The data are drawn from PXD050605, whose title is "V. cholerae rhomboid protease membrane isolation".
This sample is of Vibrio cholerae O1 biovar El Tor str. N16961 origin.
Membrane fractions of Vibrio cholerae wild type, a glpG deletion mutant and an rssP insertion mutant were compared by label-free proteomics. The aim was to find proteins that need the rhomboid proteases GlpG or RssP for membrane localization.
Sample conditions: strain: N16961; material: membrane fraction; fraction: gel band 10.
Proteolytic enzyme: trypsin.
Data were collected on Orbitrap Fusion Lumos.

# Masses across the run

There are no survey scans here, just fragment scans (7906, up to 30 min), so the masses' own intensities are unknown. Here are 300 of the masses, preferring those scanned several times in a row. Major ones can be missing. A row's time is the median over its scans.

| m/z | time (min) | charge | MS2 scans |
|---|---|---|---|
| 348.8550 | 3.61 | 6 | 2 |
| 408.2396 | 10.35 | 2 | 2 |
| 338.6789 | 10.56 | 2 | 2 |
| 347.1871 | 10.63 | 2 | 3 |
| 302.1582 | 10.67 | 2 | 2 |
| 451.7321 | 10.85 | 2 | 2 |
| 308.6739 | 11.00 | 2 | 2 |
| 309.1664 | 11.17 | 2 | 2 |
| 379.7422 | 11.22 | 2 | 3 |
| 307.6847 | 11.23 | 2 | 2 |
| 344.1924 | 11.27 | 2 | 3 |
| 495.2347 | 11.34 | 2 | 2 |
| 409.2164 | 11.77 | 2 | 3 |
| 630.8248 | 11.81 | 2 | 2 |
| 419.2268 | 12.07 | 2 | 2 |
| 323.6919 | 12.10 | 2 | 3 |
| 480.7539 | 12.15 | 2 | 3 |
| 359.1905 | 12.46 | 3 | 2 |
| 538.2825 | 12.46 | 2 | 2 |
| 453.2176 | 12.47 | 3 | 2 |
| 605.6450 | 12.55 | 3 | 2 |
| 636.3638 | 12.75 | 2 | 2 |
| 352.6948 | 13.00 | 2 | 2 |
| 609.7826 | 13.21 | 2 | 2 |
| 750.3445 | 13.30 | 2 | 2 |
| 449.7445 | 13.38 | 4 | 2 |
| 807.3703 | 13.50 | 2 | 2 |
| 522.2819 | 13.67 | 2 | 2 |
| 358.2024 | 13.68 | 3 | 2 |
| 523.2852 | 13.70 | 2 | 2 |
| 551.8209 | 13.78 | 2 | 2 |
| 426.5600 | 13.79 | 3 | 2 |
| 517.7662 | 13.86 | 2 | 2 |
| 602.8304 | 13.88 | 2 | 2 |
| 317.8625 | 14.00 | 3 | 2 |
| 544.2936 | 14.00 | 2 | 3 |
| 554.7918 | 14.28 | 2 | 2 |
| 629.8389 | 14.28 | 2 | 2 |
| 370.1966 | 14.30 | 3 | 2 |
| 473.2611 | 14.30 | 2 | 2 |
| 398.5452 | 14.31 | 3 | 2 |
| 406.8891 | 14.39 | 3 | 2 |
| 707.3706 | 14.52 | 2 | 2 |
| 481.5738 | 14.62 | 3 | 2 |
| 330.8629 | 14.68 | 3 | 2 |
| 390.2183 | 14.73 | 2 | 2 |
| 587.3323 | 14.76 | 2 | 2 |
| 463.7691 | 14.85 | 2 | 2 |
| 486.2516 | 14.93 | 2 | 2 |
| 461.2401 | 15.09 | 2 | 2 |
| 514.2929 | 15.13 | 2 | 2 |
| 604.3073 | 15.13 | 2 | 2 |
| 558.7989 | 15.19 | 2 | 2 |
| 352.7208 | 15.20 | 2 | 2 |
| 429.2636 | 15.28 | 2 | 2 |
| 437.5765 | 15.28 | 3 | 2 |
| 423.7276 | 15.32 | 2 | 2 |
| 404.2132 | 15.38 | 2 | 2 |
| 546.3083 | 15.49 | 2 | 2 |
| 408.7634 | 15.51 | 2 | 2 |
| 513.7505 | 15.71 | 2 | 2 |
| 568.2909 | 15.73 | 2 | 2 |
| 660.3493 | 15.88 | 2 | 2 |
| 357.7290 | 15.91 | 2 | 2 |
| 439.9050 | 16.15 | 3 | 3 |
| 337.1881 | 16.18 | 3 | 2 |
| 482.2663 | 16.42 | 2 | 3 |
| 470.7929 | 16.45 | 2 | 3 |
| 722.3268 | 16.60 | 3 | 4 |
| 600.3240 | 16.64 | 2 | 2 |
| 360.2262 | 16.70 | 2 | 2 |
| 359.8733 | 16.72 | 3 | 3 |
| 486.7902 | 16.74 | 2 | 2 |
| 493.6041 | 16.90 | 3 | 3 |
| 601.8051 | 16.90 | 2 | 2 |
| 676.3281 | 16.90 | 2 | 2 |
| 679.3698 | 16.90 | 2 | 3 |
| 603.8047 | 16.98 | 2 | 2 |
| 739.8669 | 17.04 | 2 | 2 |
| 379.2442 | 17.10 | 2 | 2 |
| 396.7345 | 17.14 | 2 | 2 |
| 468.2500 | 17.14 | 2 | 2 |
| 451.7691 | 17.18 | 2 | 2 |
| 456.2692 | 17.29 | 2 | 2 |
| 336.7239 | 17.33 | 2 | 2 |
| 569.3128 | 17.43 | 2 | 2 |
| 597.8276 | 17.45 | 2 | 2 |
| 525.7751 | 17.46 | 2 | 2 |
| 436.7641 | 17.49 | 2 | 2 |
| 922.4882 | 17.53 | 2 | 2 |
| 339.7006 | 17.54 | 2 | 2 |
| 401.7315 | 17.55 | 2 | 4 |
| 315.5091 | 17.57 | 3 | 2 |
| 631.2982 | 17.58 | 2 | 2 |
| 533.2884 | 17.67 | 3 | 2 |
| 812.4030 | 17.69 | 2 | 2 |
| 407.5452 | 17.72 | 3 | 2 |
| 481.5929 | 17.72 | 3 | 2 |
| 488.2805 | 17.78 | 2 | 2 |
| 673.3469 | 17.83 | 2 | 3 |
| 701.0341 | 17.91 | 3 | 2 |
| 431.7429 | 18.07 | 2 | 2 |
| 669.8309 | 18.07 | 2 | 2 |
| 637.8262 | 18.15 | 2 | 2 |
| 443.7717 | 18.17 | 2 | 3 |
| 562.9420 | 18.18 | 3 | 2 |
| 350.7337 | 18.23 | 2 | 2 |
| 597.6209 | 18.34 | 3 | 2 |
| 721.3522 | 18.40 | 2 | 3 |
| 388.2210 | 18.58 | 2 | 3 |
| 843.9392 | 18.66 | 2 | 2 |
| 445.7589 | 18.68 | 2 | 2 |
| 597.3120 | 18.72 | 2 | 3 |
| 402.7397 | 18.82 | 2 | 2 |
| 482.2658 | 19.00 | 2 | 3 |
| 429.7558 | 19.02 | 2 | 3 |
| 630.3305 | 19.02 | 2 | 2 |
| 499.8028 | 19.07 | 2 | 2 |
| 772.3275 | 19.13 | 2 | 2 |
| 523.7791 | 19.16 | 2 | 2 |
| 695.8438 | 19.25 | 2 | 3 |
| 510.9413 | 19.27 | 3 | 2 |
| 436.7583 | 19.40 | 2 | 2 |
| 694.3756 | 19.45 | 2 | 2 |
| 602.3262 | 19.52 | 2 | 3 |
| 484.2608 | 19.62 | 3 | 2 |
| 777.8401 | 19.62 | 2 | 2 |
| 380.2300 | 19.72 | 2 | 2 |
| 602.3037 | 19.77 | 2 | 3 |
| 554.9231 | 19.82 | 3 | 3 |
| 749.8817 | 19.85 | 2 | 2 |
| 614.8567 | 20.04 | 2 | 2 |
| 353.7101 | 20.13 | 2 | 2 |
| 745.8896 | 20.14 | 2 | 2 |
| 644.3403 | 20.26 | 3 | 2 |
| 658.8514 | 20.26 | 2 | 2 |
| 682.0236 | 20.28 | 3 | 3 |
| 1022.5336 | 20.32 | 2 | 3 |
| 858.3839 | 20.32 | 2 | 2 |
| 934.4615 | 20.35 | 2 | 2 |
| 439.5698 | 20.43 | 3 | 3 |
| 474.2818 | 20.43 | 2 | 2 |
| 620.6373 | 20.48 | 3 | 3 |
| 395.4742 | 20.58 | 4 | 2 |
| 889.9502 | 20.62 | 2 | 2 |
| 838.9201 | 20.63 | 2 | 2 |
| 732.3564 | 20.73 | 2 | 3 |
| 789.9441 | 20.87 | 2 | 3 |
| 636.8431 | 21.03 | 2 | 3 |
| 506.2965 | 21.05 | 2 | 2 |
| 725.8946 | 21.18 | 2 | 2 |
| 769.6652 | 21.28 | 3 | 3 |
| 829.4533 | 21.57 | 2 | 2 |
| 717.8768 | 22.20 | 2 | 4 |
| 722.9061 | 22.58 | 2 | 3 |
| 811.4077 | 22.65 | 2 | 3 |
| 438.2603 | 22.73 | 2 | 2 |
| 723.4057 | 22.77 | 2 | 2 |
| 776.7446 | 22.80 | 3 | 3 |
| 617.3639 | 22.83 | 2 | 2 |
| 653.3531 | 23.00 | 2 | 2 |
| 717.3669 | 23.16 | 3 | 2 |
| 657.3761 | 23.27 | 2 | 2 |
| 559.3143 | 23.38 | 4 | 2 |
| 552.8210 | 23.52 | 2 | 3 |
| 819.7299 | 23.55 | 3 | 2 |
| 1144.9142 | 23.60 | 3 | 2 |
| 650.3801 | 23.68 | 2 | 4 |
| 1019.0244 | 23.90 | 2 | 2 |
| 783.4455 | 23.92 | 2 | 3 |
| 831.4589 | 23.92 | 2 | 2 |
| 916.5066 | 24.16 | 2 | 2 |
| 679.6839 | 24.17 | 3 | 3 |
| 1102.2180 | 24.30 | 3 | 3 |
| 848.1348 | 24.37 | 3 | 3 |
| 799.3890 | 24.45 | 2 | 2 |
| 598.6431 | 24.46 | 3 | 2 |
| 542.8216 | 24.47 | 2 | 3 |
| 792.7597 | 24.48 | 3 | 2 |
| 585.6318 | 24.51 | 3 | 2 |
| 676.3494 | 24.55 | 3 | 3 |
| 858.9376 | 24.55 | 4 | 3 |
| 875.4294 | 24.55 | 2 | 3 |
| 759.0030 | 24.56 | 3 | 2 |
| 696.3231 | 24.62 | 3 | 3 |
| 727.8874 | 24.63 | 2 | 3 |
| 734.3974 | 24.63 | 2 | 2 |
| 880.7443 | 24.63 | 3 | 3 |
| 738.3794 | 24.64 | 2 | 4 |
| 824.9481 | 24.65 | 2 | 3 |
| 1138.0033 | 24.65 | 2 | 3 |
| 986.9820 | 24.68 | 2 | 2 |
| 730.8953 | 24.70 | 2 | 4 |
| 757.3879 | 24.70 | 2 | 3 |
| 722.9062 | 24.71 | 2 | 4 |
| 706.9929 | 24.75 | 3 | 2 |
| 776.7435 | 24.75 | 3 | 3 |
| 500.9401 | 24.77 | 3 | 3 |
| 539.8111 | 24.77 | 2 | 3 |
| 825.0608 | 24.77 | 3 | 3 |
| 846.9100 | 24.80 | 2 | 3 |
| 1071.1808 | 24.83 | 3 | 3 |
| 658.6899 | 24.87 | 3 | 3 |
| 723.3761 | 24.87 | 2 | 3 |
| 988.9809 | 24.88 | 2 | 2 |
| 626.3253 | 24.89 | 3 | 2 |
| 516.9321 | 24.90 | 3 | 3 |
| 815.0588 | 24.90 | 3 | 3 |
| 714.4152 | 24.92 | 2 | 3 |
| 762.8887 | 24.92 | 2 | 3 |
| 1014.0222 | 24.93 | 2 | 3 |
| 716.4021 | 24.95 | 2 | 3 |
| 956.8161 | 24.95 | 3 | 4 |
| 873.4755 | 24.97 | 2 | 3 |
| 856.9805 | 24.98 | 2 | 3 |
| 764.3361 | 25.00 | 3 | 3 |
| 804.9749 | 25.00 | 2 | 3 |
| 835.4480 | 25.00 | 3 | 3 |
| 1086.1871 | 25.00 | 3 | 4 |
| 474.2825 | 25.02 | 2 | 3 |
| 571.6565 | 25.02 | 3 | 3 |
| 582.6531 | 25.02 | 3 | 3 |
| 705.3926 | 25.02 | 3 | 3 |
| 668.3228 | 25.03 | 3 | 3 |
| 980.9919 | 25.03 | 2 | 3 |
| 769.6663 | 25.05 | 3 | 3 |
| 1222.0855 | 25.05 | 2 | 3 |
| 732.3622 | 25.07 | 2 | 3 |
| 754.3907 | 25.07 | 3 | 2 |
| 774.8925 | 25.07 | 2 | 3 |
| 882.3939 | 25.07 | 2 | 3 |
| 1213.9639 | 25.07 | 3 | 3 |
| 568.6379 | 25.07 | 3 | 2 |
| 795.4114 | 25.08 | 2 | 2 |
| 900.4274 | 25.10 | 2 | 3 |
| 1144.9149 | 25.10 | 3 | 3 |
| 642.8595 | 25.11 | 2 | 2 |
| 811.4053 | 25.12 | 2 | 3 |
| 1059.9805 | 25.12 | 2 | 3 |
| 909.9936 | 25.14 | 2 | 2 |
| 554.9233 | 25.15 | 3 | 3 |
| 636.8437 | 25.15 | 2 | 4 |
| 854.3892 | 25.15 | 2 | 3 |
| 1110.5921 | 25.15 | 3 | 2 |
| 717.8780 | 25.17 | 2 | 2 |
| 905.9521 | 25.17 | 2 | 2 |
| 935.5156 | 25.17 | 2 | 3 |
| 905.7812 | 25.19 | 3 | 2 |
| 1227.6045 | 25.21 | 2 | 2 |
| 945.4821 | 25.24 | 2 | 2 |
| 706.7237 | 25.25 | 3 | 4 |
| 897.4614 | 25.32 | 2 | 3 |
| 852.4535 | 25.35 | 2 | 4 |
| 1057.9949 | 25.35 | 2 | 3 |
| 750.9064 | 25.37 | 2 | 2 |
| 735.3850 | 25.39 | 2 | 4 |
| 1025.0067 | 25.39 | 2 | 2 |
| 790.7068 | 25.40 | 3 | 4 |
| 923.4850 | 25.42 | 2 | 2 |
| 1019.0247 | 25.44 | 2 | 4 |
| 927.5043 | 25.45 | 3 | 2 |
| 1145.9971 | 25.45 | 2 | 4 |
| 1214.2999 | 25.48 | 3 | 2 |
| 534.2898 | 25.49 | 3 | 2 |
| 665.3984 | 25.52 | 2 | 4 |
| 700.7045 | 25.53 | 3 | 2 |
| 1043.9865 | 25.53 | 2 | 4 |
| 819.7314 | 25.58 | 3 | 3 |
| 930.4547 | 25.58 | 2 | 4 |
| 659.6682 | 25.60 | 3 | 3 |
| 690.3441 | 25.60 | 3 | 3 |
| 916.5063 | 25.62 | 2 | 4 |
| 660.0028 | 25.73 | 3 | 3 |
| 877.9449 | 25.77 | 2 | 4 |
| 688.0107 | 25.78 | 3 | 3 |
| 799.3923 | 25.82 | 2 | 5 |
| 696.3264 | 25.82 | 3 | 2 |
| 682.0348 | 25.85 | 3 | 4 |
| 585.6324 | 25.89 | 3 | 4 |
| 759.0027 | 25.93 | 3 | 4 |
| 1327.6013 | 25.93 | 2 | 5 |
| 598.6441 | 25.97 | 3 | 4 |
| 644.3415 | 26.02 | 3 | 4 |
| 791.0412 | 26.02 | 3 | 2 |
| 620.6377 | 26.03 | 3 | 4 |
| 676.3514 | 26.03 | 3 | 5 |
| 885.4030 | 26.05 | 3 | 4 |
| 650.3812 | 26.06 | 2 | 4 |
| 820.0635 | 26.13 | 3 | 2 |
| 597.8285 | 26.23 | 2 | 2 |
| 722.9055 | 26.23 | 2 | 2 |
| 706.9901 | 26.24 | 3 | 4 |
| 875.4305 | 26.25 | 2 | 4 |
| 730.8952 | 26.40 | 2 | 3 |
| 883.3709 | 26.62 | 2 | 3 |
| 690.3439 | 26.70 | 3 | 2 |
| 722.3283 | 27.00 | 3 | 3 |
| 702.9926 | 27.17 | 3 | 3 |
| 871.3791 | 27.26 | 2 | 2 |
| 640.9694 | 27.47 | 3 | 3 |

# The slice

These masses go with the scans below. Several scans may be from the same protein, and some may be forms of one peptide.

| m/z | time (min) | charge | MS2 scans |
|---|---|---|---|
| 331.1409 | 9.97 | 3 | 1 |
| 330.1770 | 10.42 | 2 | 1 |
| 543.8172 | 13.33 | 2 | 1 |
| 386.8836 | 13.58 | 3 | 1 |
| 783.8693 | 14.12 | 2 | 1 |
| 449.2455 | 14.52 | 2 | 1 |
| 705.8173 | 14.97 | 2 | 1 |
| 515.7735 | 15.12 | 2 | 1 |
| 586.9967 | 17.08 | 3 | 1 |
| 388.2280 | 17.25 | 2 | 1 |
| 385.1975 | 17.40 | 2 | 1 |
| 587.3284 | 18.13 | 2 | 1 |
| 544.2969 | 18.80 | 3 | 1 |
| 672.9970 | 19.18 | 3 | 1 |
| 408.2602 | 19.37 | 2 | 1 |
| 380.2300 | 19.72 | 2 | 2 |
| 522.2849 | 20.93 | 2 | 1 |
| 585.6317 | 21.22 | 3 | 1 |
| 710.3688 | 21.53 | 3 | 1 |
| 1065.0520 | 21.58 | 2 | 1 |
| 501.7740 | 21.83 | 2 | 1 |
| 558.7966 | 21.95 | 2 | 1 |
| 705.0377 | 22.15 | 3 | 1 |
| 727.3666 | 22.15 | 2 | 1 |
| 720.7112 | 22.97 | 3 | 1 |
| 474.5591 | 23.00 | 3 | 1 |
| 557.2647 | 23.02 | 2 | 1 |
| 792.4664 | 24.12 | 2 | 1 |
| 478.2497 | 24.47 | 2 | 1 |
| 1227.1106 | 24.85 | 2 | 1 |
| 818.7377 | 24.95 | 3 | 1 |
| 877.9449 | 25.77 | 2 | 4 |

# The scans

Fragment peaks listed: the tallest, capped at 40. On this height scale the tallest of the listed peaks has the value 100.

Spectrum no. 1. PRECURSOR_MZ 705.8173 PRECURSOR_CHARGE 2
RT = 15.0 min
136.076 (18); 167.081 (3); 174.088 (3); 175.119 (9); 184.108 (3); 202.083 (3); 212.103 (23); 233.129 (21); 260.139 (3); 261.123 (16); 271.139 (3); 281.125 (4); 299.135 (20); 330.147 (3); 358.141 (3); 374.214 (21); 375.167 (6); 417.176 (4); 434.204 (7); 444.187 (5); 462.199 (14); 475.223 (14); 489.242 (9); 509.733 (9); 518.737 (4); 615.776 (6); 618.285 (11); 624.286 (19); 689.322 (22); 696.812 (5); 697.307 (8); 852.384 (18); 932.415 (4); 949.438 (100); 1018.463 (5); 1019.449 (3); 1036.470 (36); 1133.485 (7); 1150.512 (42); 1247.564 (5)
Likeliest peptide: YPNSPYAEDAQR
Conf.: firm
Protein: Outer membrane protein assembly factor BamD (bamD, Q9KU21)
Labelled peaks:
mz,ion
949.44,y8
1150.51,y10
1036.47,y9
212.10,int. PN
689.32,y6
374.21,y3
233.13,a2
299.14,int. PNS
624.29,y11++
136.08,imm. Y
852.38,y7
261.12,b2
462.20,b4
475.22,y8++
618.29,y5
175.12,y1
489.24,y4
509.73,y9-H2O++
697.31,parent-NH3++
434.20,a4
1133.49,y10-NH3
375.17,b3
615.78,y11-NH3++
444.19,b4-H2O
1247.56,y11
1018.46,y9-H2O
696.81,parent-H2O++
281.13,int. PNS-H2O
518.74,y9++
932.42,y8-NH3
202.08,int. NS
1019.45,y9-NH3
184.11,int. PN-CO
174.09,int. NS-CO
358.14,b3-NH3

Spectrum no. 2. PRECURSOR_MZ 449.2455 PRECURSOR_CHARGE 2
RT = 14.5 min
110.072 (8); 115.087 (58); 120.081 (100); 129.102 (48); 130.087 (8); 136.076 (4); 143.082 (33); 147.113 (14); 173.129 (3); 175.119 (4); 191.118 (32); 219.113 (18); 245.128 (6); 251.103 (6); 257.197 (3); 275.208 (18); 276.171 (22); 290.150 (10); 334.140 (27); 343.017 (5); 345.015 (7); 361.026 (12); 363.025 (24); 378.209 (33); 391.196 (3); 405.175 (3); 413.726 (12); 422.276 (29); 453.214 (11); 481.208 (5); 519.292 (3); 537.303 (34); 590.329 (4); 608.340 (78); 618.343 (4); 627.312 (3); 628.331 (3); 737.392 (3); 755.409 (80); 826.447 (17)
Likeliest peptide: AAFADFKK
Conf.: firm
Protein: Outer membrane protein assembly factor BamD (bamD, Q9KU21)
Labelled peaks:
mz,ion
120.08,imm. F
755.41,y6
608.34,y5
115.09,a2
129.10,y1-H2O
537.30,y4
378.21,y6++
143.08,b2
191.12,int. AF-CO
422.28,y3
334.14,int. FAD
276.17,int. FK
275.21,y2
219.11,int. AF
826.45,y7
147.11,y1
413.73,y7++
290.15,b3
130.09,y1-NH3
481.21,int. FADF
590.33,y5-H2O
257.20,y2-H2O
405.18,int. AFAD
391.20,int. DFK
737.39,y6-H2O
519.29,y4-H2O

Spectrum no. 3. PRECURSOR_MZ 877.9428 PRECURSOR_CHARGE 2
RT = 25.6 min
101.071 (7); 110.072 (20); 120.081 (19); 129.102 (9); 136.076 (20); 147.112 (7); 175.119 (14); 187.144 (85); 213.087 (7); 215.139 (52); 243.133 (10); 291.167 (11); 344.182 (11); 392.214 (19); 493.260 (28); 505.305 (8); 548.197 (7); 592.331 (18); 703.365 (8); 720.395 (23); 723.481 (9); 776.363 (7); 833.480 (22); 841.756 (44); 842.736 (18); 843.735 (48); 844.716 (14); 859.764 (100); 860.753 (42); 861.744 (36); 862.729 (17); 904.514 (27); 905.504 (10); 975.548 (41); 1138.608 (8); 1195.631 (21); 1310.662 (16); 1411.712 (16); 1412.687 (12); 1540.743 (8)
Likeliest peptide: TLETDGYAAIQVTTGSK
Conf.: firm
Protein: Large ribosomal subunit protein uL3 (rplC, Q9KNY4)
Labelled peaks:
mz,ion
187.14,a2
215.14,b2
975.55,y10
493.26,y5
904.51,y9
720.40,y7
833.48,y8
1195.63,y12
136.08,imm. Y
392.21,y4
592.33,y6
1310.66,y13
1411.71,y14
291.17,y3
344.18,b3
243.13,int. LE
129.10,y1-H2O
1540.74,y15
703.37,y7-NH3
1138.61,y11
147.11,y1
101.07,imm. Q

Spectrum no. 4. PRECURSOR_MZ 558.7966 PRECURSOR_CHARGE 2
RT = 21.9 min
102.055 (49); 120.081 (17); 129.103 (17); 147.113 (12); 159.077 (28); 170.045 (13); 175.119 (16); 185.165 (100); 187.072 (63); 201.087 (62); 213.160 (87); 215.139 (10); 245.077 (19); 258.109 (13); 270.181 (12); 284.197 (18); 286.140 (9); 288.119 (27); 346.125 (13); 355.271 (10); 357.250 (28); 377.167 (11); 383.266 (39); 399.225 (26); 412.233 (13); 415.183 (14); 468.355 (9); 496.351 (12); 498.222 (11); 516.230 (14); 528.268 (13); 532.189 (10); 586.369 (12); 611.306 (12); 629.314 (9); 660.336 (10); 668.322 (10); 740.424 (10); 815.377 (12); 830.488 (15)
Likeliest peptide: IVIGLDETGEA
Conf.: good
Protein: Ubiquinol-cytochrome c reductase iron-sulfur subunit (VC_0573, Q9KUE8)
Labelled peaks:
mz,ion
185.17,a2
213.16,b2
201.09,y2-H2O
102.06,imm. E
383.27,b4
288.12,int. ETG
399.23,int. IGLD
284.20,int. IGL
415.18,int. GLDE
346.13,int. DET
258.11,y3-H2O
496.35,b5
270.18,int. VIG
377.17,y4
740.42,b7
355.27,a4
468.36,a5
286.14,int. GLD

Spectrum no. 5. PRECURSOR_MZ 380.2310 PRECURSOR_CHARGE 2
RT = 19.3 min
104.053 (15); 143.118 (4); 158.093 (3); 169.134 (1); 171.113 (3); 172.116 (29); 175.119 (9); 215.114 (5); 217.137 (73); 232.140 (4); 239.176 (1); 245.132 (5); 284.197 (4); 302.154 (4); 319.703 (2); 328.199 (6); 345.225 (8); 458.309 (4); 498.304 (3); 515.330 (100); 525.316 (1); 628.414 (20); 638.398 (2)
Likeliest peptide: MIGLIGR
Conf.: firm
Protein: Large ribosomal subunit protein uL3 (rplC, Q9KNY4)
Labelled peaks:
mz,ion
515.33,y5
217.14,a2
628.41,y6
104.05,imm. M
175.12,y1
345.23,y3
328.20,y3-NH3
215.11,y2-NH3
245.13,b2
232.14,y2
458.31,y4
284.20,int. IGL
302.15,b3
143.12,int. IG-CO
158.09,y1-NH3
171.11,int. IG
498.30,y5-NH3

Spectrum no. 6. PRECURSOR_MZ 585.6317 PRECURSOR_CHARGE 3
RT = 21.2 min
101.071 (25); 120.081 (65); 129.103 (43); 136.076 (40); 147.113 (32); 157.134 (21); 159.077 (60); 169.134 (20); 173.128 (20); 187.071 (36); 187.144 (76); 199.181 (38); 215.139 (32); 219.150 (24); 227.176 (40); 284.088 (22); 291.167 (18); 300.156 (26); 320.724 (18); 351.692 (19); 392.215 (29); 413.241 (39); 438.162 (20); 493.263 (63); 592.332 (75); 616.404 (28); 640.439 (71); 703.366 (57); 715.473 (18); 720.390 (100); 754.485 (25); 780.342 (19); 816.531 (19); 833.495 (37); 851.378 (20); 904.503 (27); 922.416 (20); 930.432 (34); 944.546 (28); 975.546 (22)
The same neutral mass as scan 3, in a different charge state, but 4 min earlier. Shared peaks include scan 3's y1, y3, y4, y5, y6, y7, y9 and y10.
Likeliest peptide: TLETDGYAAIQVTTGSK
Conf.: firm
Protein: Large ribosomal subunit protein uL3 (rplC, Q9KNY4)
Labelled peaks:
mz,ion
720.39,y7
187.14,a2
592.33,y6
493.26,y5
159.08,int. TG
703.37,y7-NH3
129.10,y1-H2O
136.08,imm. Y
215.14,b2
147.11,y1
392.22,y4
904.50,y9
101.07,imm. Q
975.55,y10
851.38,b8
922.42,b9
780.34,b7
351.69,y7-H2O++
291.17,y3

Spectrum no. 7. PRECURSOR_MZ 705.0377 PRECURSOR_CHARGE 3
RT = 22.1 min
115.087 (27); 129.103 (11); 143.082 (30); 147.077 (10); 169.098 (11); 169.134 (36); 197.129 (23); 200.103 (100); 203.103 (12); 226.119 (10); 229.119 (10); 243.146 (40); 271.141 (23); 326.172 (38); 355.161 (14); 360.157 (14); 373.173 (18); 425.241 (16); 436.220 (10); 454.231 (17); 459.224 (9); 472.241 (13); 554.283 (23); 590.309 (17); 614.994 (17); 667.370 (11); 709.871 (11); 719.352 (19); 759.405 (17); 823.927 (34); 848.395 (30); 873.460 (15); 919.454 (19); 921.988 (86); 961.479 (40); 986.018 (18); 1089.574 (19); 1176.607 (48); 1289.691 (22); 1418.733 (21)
Likeliest peptide: AAGAPVEVEISKLEEGQMVR
Conf.: firm
Protein: Ubiquinol-cytochrome c reductase iron-sulfur subunit (VC_0573, Q9KUE8)
Labelled peaks:
mz,ion
200.10,b3
921.99,y16++
1176.61,y10
961.48,y8
243.15,a4
326.17,int. PVE
169.13,int. PV-CO
823.93,y14++
848.40,y7
143.08,b2
115.09,a2
554.28,int. PVEVE
197.13,int. PV
271.14,b4
1289.69,y11
1418.73,y12
719.35,y6
1089.57,y9
986.02,y18++
590.31,y5
759.41,y13++
425.24,int. PVEV
873.46,y15++
472.24,y8-H2O++
169.10,int. AP
709.87,y12++
667.37,int. PVEVEI
226.12,int. GAP
229.12,int. VE

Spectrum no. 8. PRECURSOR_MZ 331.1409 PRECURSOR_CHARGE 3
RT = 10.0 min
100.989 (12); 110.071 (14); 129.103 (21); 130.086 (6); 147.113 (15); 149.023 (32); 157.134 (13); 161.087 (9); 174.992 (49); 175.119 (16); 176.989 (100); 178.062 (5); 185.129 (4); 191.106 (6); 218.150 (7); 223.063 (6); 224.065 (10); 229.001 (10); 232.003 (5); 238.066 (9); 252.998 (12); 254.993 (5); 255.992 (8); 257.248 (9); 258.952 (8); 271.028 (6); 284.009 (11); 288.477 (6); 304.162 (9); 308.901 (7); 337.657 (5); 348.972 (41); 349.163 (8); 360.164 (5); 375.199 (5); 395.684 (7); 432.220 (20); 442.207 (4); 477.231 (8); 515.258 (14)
Likeliest peptide: M(ox)AGHM(ox)GAER
Conf.: good
Protein: Large ribosomal subunit protein uL3 (rplC, Q9KNY4)
Labelled peaks:
mz,ion
432.22,y4
175.12,y1
110.07,imm. H
515.26,y5-CH4SO
304.16,y2
349.16,b4-CH4SO
375.20,y3

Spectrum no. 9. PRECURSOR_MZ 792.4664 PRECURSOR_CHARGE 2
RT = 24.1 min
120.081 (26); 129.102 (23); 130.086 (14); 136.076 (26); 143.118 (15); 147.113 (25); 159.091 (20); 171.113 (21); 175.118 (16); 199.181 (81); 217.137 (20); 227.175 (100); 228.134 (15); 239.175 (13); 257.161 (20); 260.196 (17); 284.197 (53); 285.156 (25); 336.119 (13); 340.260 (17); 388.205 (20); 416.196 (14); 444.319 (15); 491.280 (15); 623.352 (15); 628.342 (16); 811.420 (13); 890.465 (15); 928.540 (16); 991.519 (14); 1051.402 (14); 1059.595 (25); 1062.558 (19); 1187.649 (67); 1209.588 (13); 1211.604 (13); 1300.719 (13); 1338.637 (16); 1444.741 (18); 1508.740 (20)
Likeliest peptide: IGIIGAMQQEVAILK
Conf.: firm
Protein: 5'-methylthioadenosine/S-adenosylhomocysteine nucleosidase (mtnN, Q9KPI8)
Labelled peaks:
mz,ion
1187.65,y11
284.20,b3
1059.60,y9
147.11,y1
129.10,y1-H2O
171.11,b2
260.20,y2
928.54,y8
143.12,a2
444.32,y4
130.09,y1-NH3
1300.72,y12

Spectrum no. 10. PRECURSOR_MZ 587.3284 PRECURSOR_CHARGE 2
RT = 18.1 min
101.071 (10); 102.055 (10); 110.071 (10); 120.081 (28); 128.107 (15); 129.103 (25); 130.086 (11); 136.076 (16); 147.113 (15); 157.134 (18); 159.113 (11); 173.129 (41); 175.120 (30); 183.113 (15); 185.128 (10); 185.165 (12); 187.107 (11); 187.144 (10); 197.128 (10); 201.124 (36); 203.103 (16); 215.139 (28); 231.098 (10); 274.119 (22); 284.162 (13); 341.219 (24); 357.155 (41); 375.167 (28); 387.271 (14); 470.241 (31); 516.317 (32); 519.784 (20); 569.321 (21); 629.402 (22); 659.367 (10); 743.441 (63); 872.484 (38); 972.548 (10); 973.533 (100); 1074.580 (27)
Likeliest peptide: VTTQ(deam)NLEIVR
Conf.: firm
Protein: Large ribosomal subunit protein uL3 (rplC, Q9KNY4)
Labelled peaks:
mz,ion
973.53,y8
743.44,y6
173.13,a2
872.48,y7
201.12,b2
516.32,y4
175.12,y1
1074.58,y9
629.40,y5
203.10,int. TT
183.11,b2-H2O
387.27,y3
284.16,b3-H2O
102.06,imm. E
231.10,int. TQ(deam)

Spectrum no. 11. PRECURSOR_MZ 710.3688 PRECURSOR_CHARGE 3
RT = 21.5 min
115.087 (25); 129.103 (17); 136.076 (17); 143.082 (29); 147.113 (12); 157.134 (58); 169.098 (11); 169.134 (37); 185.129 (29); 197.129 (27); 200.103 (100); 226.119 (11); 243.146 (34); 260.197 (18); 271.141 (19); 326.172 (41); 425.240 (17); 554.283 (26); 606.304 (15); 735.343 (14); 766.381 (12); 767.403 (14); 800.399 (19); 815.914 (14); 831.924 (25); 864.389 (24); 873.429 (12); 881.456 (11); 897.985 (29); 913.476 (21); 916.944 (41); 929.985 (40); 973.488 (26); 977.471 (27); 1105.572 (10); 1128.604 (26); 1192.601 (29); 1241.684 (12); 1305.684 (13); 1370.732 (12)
Compared with scan 7, this peptide measures about 15.99 Da heavier. Recurring here: that scan's b2, b3 and b4. Shifted by that mass: that scan's y5 to 606.30, y6 to 735.34, y7 to 864.39, y8 to 977.47, y9 to 1105.57.
Likeliest peptide: AAGAPVEVEISKLEEGQM(ox)VR
Conf.: firm
Protein: Ubiquinol-cytochrome c reductase iron-sulfur subunit (VC_0573, Q9KUE8)
Labelled peaks:
mz,ion
200.10,b3
326.17,int. PVE
929.99,y16++
169.13,int. PV-CO
243.15,a4
897.99,y16-CH4SO++
1192.60,y10
143.08,b2
977.47,y8
197.13,int. PV
554.28,int. PVEVE
1128.60,y10-CH4SO
831.92,y14++
115.09,a2
864.39,y7
913.48,y8-CH4SO
271.14,b4
425.24,int. PVEV
606.30,y5
767.40,y13++
735.34,y6
1305.68,y11
1370.73,y12-CH4SO
1241.68,y11-CH4SO
169.10,int. AP
881.46,y15++
226.12,int. GAP
1105.57,y9

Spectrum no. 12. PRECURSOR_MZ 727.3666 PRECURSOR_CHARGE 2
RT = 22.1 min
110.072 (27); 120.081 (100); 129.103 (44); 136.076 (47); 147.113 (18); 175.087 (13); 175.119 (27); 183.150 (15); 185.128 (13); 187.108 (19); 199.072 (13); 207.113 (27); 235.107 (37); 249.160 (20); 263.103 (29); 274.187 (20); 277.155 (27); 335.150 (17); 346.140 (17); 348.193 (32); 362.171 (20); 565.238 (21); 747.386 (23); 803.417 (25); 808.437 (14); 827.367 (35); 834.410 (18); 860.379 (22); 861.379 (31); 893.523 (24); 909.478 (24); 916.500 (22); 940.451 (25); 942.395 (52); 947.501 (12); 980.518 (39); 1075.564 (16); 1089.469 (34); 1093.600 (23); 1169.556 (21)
Likeliest peptide: AYATMIALEVEDK
Conf.: good
Protein: Thiol:disulfide interchange protein DsbA (dsbA, P32557)
Labelled peaks:
mz,ion
136.08,imm. Y
129.10,y1-H2O
235.11,b2
207.11,a2
803.42,y7
916.50,y8
147.11,y1

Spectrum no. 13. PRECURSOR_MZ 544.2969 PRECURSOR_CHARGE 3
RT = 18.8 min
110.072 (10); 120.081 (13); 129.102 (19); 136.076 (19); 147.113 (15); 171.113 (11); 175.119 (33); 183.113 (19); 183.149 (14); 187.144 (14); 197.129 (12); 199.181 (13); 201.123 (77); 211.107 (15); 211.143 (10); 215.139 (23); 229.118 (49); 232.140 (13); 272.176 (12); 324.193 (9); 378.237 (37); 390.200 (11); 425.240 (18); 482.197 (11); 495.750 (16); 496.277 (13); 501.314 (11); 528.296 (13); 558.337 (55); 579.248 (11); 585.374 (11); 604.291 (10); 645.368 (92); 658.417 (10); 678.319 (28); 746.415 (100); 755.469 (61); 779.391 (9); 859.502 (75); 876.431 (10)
Likeliest peptide: VPHTQDPTPIVDAIK
Conf.: good
Protein: Sco1-related protein (VC_A0038, Q9KNC7)
Labelled peaks:
mz,ion
755.47,y7
378.24,y7++
678.32,b6
129.10,y1-H2O
147.11,y1
197.13,b2
876.43,b8
110.07,imm. H
658.42,y6

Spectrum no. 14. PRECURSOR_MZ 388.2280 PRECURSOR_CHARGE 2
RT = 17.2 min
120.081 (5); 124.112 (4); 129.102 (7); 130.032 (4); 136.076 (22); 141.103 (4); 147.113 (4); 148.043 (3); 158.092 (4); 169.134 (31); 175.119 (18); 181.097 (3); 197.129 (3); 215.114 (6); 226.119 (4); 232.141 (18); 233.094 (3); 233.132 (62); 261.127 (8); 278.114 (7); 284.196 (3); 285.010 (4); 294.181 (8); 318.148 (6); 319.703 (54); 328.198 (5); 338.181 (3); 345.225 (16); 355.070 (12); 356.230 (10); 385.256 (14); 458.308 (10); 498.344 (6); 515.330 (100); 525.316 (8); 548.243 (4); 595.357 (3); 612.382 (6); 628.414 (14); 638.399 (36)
Against scan 5, the neutral mass is about 15.99 Da heavier. Recurring here: scan 5's y1, y2, y3, y4, y5 and y6. Shifted by that mass: scan 5's b2 to 261.13, b3 to 318.15.
Likeliest peptide: M(ox)IGLIGR
Conf.: firm
Protein: Large ribosomal subunit protein uL3 (rplC, Q9KNY4)
Labelled peaks:
mz,ion
515.33,y5
233.13,a2
175.12,y1
232.14,y2
345.23,y3
628.41,y6
356.23,parent-CH4SO++
458.31,y4
261.13,b2
318.15,b3
215.11,y2-NH3
328.20,y3-NH3
158.09,y1-NH3
197.13,b2-CH4SO
284.20,int. IGL

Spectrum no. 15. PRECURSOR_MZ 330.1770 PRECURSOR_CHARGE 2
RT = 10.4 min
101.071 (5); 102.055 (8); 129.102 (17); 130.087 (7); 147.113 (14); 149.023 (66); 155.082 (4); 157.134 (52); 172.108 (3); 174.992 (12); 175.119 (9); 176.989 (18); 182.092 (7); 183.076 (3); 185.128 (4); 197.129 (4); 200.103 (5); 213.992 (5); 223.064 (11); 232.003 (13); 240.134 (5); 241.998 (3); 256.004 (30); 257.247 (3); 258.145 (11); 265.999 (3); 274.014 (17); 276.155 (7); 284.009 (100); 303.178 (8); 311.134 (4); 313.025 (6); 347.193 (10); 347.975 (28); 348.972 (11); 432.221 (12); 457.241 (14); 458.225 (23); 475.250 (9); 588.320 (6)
Likeliest peptide: AGVEAGR
Conf.: good
Protein: Large ribosomal subunit protein uL3 (rplC, Q9KNY4)
Labelled peaks:
mz,ion
432.22,y4
175.12,y1
303.18,y3
102.06,imm. E
588.32,y6
101.07,a2

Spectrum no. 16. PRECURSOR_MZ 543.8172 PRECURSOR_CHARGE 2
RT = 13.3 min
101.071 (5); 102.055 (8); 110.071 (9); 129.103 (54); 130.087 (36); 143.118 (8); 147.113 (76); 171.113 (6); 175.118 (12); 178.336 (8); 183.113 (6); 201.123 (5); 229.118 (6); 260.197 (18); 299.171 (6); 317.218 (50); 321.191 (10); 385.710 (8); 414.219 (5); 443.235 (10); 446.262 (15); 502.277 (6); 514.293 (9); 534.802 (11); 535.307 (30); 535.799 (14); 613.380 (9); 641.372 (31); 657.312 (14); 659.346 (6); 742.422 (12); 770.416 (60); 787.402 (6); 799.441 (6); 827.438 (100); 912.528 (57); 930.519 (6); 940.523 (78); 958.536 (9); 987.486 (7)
Likeliest peptide: RSQAVVEGLK
Conf.: firm
Protein: Ubiquinol-cytochrome c reductase iron-sulfur subunit (VC_0573, Q9KUE8)
Labelled peaks:
mz,ion
827.44,b8
940.52,b9
147.11,y1
770.42,b7
912.53,y9-H2O
129.10,y1-H2O
317.22,y3
130.09,y1-NH3
641.37,b6
535.31,parent-NH3++
260.20,y2
446.26,y4
742.42,a7
443.24,b4
321.19,b6++
613.38,a6
102.06,imm. E
385.71,b7++
143.12,int. AV-CO
171.11,int. AV
299.17,int. QAV
229.12,int. VE
799.44,a8
930.52,y9
414.22,b8++
101.07,imm. Q
201.12,int. VE-CO

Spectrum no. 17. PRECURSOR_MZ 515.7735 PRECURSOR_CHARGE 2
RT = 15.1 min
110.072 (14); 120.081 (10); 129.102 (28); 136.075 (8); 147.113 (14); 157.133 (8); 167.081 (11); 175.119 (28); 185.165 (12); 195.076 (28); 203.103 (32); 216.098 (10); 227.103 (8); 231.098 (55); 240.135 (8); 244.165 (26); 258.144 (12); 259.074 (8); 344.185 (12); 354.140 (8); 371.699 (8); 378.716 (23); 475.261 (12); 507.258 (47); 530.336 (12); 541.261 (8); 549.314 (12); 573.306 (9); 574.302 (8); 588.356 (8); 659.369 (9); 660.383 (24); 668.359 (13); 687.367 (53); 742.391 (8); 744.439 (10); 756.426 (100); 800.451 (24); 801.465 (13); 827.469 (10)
Likeliest peptide: TELPNSELK
Conf.: good
Protein: Sco1-related protein (VC_A0038, Q9KNC7)
Labelled peaks:
mz,ion
231.10,b2
687.37,y6
507.26,parent-NH3++
203.10,a2
129.10,y1-H2O
800.45,y7
147.11,y1
344.19,b3
541.26,int. PNSEL

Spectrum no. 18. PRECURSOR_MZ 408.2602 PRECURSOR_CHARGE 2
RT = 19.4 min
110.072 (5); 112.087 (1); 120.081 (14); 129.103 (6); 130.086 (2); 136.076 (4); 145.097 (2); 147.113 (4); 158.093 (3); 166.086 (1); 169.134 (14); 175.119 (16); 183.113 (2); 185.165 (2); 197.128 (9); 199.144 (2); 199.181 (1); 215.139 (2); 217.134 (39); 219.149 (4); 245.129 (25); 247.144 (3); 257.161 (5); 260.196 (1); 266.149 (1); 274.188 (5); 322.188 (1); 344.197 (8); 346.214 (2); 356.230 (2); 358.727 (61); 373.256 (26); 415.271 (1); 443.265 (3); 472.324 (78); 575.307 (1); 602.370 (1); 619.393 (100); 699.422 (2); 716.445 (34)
Likeliest peptide: VPFVVVR
Conf.: firm
Protein: 5'-methylthioadenosine/S-adenosylhomocysteine nucleosidase (mtnN, Q9KPI8)
Labelled peaks:
mz,ion
619.39,y5
472.32,y4
358.73,y6++
217.13,int. PF-CO
716.45,y6
373.26,y3
245.13,int. PF
175.12,y1
120.08,imm. F
169.13,a2
197.13,b2
344.20,b3
257.16,y2-NH3
274.19,y2
219.15,int. FV-CO
443.27,b4
158.09,y1-NH3
247.14,int. FV
199.14,int. VV
346.21,int. FVV
356.23,y3-NH3
699.42,y6-NH3
415.27,a4
112.09,imm. R-NH3
602.37,y5-NH3

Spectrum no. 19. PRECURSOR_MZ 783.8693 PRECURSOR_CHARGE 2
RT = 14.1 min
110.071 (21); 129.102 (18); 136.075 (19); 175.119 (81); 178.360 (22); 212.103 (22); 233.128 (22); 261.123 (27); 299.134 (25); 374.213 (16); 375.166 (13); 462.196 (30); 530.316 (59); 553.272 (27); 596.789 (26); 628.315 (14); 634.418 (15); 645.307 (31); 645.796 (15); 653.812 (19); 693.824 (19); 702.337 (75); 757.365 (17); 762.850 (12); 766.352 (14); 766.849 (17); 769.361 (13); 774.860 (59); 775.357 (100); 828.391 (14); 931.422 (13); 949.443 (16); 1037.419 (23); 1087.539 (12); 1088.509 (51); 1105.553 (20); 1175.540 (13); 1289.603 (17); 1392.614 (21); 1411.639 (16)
Compared with scan 1, the neutral mass is about 156.10 Da heavier. Shared peaks include scan 1's b2, b3, b4 and y1. Moved by the same mass, divided by the ion's charge: scan 1's y3 to 530.32 (y4 here), y8++ to 553.27 (y9++ here), y9++ to 596.79 (y10++ here), y11++ to 702.34 (y12++ here).
Likeliest peptide: YPNSPYAEDAQRR
Conf.: firm
Protein: Outer membrane protein assembly factor BamD (bamD, Q9KU21)
Labelled peaks:
mz,ion
775.36,parent-NH3++
175.12,y1
702.34,y12++
774.86,parent-H2O++
530.32,y4
1088.51,y9-NH3
462.20,b4
261.12,b2
553.27,y9++
596.79,y10++
299.13,int. PNS
1037.42,b9
233.13,a2
212.10,int. PN
1392.61,b12
693.82,y12-NH3++
653.81,y11++
136.08,imm. Y
757.37,y6-NH3
628.32,y5-NH3
828.39,y7-NH3
1175.54,y10-NH3
375.17,b3

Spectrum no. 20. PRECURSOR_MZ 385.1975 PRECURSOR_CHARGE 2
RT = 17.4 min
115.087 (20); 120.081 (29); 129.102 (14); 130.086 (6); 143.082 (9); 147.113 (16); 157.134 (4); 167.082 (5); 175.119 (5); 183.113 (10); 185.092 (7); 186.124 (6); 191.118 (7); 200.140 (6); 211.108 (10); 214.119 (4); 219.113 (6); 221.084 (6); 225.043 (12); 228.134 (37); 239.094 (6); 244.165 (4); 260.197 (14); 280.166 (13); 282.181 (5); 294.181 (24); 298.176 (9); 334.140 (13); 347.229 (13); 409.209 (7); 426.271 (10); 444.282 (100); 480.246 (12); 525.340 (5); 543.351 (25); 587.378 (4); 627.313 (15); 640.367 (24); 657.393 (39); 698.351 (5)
Against scan 2, this peptide measures about 128.10 Da lighter. The peaks in common include scan 2's b2 and y1. Moved by the same mass: scan 2's y3 to 294.18 (y2 here), y4 to 409.21 (y3 here), y5 to 480.25 (y4 here), y6 to 627.31 (y5 here), y7 to 698.35 (y6 here).
Likeliest peptide: AAFADFK
Conf.: firm
Protein: Outer membrane protein assembly factor BamD (bamD, Q9KU21)
Labelled peaks:
mz,ion
120.08,imm. F
294.18,y2
115.09,a2
147.11,y1
627.31,y5
129.10,y1-H2O
334.14,int. FAD
480.25,y4
143.08,b2
409.21,y3
130.09,y1-NH3
698.35,y6
Likely interfering peptide: INVPSLK (2+, m/z 385.74): b2 228.13, y2 260.20, y3 347.23, y4 444.28, y5 543.35, y6 657.39

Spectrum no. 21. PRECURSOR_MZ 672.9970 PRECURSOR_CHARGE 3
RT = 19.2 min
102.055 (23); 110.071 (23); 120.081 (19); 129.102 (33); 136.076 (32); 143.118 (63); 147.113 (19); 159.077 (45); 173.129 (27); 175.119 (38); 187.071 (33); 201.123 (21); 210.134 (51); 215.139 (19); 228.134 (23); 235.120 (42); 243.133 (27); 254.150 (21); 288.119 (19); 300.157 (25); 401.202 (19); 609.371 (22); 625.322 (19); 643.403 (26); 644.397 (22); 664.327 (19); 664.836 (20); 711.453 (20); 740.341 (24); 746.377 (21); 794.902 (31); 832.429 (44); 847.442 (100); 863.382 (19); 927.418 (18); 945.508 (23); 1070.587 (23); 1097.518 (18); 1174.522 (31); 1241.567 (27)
Likeliest peptide: DALEPHISAETLDFHHGK
Conf.: good
Protein: Superoxide dismutase (VC_2045, Q9KQF3)
Labelled peaks:
mz,ion
159.08,a2
129.10,y1-H2O
187.07,b2
794.90,y14++
1241.57,y11
300.16,b3
740.34,y6
110.07,imm. H
102.06,imm. E
746.38,y13++
120.08,imm. F
625.32,y5
147.11,y1
Likely interfering peptide: TGELLSQINAGSR (2+, m/z 673.36): y1 175.12, b3 288.12, b4 401.20, y8 832.43, y9 945.51

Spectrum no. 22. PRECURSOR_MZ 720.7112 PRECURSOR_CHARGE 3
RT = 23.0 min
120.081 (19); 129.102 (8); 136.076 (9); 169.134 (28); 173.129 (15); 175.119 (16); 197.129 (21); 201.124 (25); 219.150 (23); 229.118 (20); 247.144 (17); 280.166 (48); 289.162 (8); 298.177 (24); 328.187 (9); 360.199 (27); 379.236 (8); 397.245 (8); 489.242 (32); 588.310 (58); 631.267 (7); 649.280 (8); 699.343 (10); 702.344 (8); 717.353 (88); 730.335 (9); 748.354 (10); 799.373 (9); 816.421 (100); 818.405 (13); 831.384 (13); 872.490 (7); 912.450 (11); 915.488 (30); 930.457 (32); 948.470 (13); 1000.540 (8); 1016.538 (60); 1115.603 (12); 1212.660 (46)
Likeliest peptide: VFTEDGVSIPVTVVEVEANR
Conf.: firm
Protein: Large ribosomal subunit protein uL3 (rplC, Q9KNY4)
Labelled peaks:
mz,ion
816.42,y7
717.35,y6
1016.54,y9
588.31,y5
280.17,int. SIP-H2O
1212.66,y11
489.24,y4
930.46,b9-H2O
915.49,y8
169.13,int. PV-CO
360.20,y3
201.12,int. SI
298.18,int. SIP
219.15,a2
197.13,int. PV
229.12,int. VE
120.08,imm. F
247.14,b2
175.12,y1
173.13,int. SI-CO
948.47,b9
1115.60,y10
748.35,b7
699.34,y6-H2O
730.34,b7-H2O
328.19,int. VVE
397.25,int. VSIP
649.28,b6
289.16,y2
631.27,b6-H2O

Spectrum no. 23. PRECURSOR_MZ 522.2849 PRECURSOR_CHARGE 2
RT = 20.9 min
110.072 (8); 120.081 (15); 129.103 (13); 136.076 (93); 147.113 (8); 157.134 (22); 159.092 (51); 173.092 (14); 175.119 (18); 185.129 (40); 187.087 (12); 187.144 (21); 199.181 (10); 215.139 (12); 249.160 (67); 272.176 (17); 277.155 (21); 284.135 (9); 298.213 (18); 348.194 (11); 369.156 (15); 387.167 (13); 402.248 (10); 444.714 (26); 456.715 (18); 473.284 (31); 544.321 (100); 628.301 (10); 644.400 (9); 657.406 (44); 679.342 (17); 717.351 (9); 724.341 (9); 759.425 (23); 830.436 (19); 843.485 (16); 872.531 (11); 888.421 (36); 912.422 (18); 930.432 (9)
Likeliest peptide: EAWIAAINR
Conf.: firm
Protein: Outer membrane protein assembly factor BamD (bamD, Q9KU21)
Labelled peaks:
mz,ion
544.32,y5
159.09,imm. W
657.41,y6
473.28,y4
175.12,y1
843.49,y7
369.16,b3-H2O
173.09,a2
387.17,b3
402.25,y3

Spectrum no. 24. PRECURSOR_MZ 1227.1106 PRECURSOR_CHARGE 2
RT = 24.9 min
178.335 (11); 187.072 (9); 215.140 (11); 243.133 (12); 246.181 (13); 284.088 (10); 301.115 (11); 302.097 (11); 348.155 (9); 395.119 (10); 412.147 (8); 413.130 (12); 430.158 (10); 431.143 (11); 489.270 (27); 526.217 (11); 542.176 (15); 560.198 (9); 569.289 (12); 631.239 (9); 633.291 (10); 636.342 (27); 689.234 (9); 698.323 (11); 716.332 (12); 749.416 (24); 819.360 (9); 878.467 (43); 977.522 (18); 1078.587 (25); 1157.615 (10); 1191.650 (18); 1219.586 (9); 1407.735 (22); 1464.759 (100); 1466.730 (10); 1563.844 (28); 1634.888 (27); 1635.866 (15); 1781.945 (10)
Likeliest peptide: LENGEEFAVGSELTVELFNEVK
Conf.: firm
Protein: Large ribosomal subunit protein uL3 (rplC, Q9KNY4)
Labelled peaks:
mz,ion
1464.76,y13
878.47,y7
1563.84,y14
489.27,y4
636.34,y5
1634.89,y15
1078.59,y9
749.42,y6
1407.74,y12
1191.65,y10
977.52,y8
246.18,y2
243.13,b2
526.22,b5-NH3
215.14,a2
301.12,int. ENG
430.16,int. ENGE
1781.95,y16
187.07,int. GE
348.16,int. EFA
819.36,b7

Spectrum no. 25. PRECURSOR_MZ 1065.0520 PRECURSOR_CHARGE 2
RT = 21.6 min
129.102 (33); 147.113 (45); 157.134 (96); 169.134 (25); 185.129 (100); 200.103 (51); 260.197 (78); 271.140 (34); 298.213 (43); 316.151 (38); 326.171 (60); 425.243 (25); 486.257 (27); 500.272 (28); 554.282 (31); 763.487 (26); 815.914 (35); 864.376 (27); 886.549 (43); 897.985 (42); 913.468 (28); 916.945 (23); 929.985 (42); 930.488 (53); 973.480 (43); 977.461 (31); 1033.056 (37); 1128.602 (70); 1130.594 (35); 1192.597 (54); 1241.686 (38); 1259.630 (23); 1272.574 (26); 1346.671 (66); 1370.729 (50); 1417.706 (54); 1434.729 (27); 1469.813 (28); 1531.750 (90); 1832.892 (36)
The same neutral mass as scan 11, in a different charge state and at about the same time. Shared peaks include that scan's b3, b4, y8, y10 and y16++.
Likeliest peptide: AAGAPVEVEISKLEEGQM(ox)VR
Conf.: good
Protein: Ubiquinol-cytochrome c reductase iron-sulfur subunit (VC_0573, Q9KUE8)
Labelled peaks:
mz,ion
1128.60,y10-CH4SO
1192.60,y10
1417.71,y12-NH3
930.49,y16++ iso1
200.10,b3
1370.73,y12-CH4SO
897.99,y16-CH4SO++
929.99,y16++
1241.69,y11-CH4SO
1033.06,parent-CH4SO++
271.14,b4
977.46,y8
1434.73,y12

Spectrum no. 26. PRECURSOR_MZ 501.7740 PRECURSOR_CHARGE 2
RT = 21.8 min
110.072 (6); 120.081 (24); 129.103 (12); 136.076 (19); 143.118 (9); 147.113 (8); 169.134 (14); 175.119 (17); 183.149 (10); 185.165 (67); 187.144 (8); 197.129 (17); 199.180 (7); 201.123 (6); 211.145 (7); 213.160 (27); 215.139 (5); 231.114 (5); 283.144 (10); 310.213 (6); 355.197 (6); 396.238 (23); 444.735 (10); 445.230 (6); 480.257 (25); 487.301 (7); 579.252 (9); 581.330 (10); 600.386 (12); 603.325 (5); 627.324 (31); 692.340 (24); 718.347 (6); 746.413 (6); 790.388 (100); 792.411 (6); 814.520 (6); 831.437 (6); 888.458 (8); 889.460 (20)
Likeliest peptide: IVYFGFTR
Conf.: firm
Protein: Sco1-related protein (VC_A0038, Q9KNC7)
Labelled peaks:
mz,ion
790.39,y6
185.17,a2
627.32,y5
213.16,b2
480.26,y4
120.08,imm. F
889.46,y7
136.08,imm. Y
175.12,y1
445.23,y7++

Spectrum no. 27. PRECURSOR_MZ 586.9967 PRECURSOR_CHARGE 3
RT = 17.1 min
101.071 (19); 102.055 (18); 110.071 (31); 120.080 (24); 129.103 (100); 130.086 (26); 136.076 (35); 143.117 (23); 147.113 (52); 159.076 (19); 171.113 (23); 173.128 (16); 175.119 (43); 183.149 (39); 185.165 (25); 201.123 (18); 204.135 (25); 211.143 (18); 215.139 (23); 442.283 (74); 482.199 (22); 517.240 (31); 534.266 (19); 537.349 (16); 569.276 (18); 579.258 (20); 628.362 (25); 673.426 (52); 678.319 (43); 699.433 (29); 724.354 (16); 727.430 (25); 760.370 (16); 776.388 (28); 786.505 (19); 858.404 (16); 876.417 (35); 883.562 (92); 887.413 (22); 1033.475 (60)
Relative to scan 13, the neutral mass is about 128.10 Da heavier. Recurring here: scan 13's b6, b8 and y1. Moved by the same mass, divided by the ion's charge: that scan's y6 to 786.51 (y7 here), y7 to 883.56 (y8 here), y7++ to 442.28 (y8++ here).
Likeliest peptide: VPHTQDPTPIVDAIKK
Conf.: good
Protein: Sco1-related protein (VC_A0038, Q9KNC7)
Labelled peaks:
mz,ion
129.10,y1-H2O
883.56,y8
442.28,y8++
673.43,y6
147.11,y1
678.32,b6
876.42,b8
110.07,imm. H
130.09,y1-NH3
482.20,int. HTQD
101.07,imm. Q
786.51,y7
858.40,b8-H2O

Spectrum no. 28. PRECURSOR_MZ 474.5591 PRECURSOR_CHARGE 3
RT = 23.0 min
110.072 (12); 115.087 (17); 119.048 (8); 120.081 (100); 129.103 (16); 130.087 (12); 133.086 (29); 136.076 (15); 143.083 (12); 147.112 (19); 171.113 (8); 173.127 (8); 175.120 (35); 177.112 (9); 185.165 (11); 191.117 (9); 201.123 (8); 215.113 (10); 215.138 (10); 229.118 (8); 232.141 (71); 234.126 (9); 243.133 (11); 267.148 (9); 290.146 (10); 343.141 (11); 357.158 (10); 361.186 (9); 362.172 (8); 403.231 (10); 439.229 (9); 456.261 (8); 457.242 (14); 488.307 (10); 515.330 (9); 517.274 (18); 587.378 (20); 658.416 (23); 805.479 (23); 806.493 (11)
Likeliest peptide: NFMHDLFNIDR
Conf.: good
Protein: Outer membrane protein assembly factor BamD (bamD, Q9KU21)
Labelled peaks:
mz,ion
120.08,imm. F
175.12,y1
517.27,y4
110.07,imm. H
290.15,y2
403.23,y3
234.13,a2

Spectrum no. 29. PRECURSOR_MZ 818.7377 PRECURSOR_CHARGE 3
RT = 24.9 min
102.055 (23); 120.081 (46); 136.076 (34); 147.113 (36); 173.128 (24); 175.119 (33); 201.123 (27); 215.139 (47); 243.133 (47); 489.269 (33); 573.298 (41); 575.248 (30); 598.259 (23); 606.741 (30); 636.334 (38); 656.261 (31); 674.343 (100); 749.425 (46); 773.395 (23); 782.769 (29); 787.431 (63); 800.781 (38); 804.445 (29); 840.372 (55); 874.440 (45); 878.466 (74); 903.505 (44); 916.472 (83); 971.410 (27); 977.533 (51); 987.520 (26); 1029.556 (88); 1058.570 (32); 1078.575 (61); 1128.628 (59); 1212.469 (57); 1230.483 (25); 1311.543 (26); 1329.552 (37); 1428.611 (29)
Relative to scan 24, the neutral mass is about 0.98 Da heavier. Recurring here: scan 24's b2, y4, y5, y6, y7, y8 and y9.
Likeliest peptide: LEN(deam)GEEFAVGSELTVELFNEVK
Conf.: fair
Other possibilities: LENGEEFAVGSELTVELFNEVK selected as M+1 (speculative)
The extra dalton could be deamidation or an isotope peak.
Protein: Large ribosomal subunit protein uL3 (rplC, Q9KNY4), if the peptide is right
Labelled peaks, taking the likeliest candidate:
mz,ion
878.47,y7
1078.58,y9
977.53,y8
215.14,a2
243.13,b2
120.08,imm. F
749.43,y6
636.33,y5
147.11,y1
489.27,y4
102.06,imm. E

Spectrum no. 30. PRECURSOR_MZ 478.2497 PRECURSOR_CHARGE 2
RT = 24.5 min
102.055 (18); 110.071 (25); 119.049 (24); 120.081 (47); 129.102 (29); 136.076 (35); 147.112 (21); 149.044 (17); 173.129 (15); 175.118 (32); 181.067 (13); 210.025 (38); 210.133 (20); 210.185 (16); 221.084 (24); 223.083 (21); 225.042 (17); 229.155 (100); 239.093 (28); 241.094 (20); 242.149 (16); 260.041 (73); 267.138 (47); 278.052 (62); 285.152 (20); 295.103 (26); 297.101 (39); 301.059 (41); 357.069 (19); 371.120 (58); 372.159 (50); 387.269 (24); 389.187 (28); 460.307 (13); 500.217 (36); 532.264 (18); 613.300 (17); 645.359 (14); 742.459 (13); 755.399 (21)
Likeliest peptide: (pyro)-QLM(ox)QLNPL
Conf.: firm
Protein: Outer membrane protein assembly factor BamD (bamD, Q9KU21)
Labelled peaks:
mz,ion
229.16,y2
372.16,b3
500.22,b4
613.30,b5

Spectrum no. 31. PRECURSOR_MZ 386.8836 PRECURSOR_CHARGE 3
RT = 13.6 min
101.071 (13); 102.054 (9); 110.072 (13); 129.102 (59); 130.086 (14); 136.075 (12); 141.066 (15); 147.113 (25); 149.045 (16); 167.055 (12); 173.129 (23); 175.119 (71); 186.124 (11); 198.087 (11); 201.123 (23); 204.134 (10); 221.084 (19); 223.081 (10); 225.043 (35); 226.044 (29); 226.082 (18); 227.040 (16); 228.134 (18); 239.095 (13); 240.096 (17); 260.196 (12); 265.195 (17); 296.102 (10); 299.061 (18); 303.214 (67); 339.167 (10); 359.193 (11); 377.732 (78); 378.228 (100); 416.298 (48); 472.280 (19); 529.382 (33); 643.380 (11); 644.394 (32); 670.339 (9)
Relative to scan 17, this peptide measures about 128.10 Da heavier. Recurring here: that scan's y1. Shifted by that mass: that scan's b2 to 359.19 (b3 here), b3 to 472.28 (b4 here).
Likeliest peptide: KTELPNSELK
Conf.: good
Protein: Sco1-related protein (VC_A0038, Q9KNC7)
Labelled peaks:
mz,ion
129.10,y1-H2O
147.11,y1
472.28,b4
130.09,y1-NH3
260.20,y2
359.19,b3
670.34,y6-NH3
102.05,imm. E

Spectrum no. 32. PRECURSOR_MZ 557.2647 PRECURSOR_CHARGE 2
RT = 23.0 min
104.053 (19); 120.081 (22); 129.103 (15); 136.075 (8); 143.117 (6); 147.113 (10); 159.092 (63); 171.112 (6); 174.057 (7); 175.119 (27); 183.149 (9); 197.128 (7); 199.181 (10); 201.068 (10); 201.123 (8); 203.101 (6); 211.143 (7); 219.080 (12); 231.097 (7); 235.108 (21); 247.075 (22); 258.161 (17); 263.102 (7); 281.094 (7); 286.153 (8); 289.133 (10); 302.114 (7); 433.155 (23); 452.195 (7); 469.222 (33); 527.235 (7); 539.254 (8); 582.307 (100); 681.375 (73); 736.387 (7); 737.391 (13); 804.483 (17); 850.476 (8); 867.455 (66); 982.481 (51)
Likeliest peptide: MDWVLYMR
Conf.: firm
Protein: Outer membrane protein assembly factor BamD (bamD, Q9KU21)
Labelled peaks:
mz,ion
582.31,y4
681.38,y5
867.46,y6
159.09,imm. W
982.48,y7
469.22,y3
175.12,y1
433.16,b3
247.08,b2
104.05,imm. M
258.16,int. WV-CO
219.08,a2
289.13,y2-NH3
136.08,imm. Y
286.15,int. WV
302.11,int. DW
452.20,y3-NH3

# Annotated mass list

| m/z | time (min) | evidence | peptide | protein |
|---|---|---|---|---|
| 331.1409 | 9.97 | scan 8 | M(ox)AGHM(ox)GAER | rplC |
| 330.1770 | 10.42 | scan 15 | AGVEAGR | rplC |
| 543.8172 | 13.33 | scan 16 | RSQAVVEGLK | Ubiquinol-cytochrome c reductase iron-sulfur subunit (Q9KUE8) |
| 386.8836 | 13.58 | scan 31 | KTELPNSELK | Sco1-related protein (Q9KNC7) |
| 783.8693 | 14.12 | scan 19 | YPNSPYAEDAQRR | bamD |
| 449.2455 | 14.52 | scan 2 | AAFADFKK | bamD |
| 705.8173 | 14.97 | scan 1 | YPNSPYAEDAQR | bamD |
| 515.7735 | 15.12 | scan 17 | TELPNSELK | Sco1-related protein (Q9KNC7) |
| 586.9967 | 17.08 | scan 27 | VPHTQDPTPIVDAIKK | Sco1-related protein (Q9KNC7) |
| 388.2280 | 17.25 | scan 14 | M(ox)IGLIGR | rplC |
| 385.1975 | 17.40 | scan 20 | AAFADFK | bamD |
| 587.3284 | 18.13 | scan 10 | VTTQ(deam)NLEIVR | rplC |
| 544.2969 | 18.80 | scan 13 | VPHTQDPTPIVDAIK | Sco1-related protein (Q9KNC7) |
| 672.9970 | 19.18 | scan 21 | DALEPHISAETLDFHHGK | Superoxide dismutase (Q9KQF3) |
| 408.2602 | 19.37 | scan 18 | VPFVVVR | mtnN |
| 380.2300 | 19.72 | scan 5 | MIGLIGR | rplC |
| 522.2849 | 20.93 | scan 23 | EAWIAAINR | bamD |
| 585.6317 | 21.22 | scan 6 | TLETDGYAAIQVTTGSK | rplC |
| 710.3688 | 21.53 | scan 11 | AAGAPVEVEISKLEEGQM(ox)VR | Ubiquinol-cytochrome c reductase iron-sulfur subunit (Q9KUE8) |
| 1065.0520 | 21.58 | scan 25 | AAGAPVEVEISKLEEGQM(ox)VR | Ubiquinol-cytochrome c reductase iron-sulfur subunit (Q9KUE8) |
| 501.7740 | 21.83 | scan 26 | IVYFGFTR | Sco1-related protein (Q9KNC7) |
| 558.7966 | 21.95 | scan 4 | IVIGLDETGEA | Ubiquinol-cytochrome c reductase iron-sulfur subunit (Q9KUE8) |
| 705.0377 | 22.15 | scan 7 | AAGAPVEVEISKLEEGQMVR | Ubiquinol-cytochrome c reductase iron-sulfur subunit (Q9KUE8) |
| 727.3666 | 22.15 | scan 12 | AYATMIALEVEDK | dsbA |
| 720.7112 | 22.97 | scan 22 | VFTEDGVSIPVTVVEVEANR | rplC |
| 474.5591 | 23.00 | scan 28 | NFMHDLFNIDR | bamD |
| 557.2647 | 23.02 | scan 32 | MDWVLYMR | bamD |
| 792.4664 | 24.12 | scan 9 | IGIIGAMQQEVAILK | mtnN |
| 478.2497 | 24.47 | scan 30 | (pyro)-QLM(ox)QLNPL | bamD |
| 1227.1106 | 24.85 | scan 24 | LENGEEFAVGSELTVELFNEVK | rplC |
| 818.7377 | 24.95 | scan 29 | LEN(deam)GEEFAVGSELTVELFNEVK (uncertain) | rplC, if the peptide is right |
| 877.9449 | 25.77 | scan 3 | TLETDGYAAIQVTTGSK | rplC |

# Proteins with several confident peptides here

- Scans 1, 2, 19, 20, 23, 28, 30 and 32: 8 peptides of Outer membrane protein assembly factor BamD (bamD, Q9KU21). These scans cover residues 103-110, 120-130, 140-147, 152-164, 187-195 and 234-241 of its 241 residues.
- Scans 3, 5, 6, 8, 10, 14, 15, 22 and 24: 7 peptides of Large ribosomal subunit protein uL3 (rplC, Q9KNY4). These scans cover residues 1-7, 14-33, 39-55, 71-77, 84-105 and 161-179 of its 209 residues. Scan 29 may belong here too.
- Scans 4, 7, 11, 16 and 25: 3 peptides of Ubiquinol-cytochrome c reductase iron-sulfur subunit (VC_0573, Q9KUE8). These scans cover residues 45-64, 77-86 and 187-197 of its 197 residues.
- Scans 9 and 18: 2 peptides of 5'-methylthioadenosine/S-adenosylhomocysteine nucleosidase (mtnN, Q9KPI8). These scans cover residues 3-17 and 188-194 of its 231 residues.
- Scans 13, 17, 26, 27 and 31: 5 peptides of Sco1-related protein (VC_A0038, Q9KNC7). These scans cover residues 59-66, 144-153 and 175-190 of its 193 residues.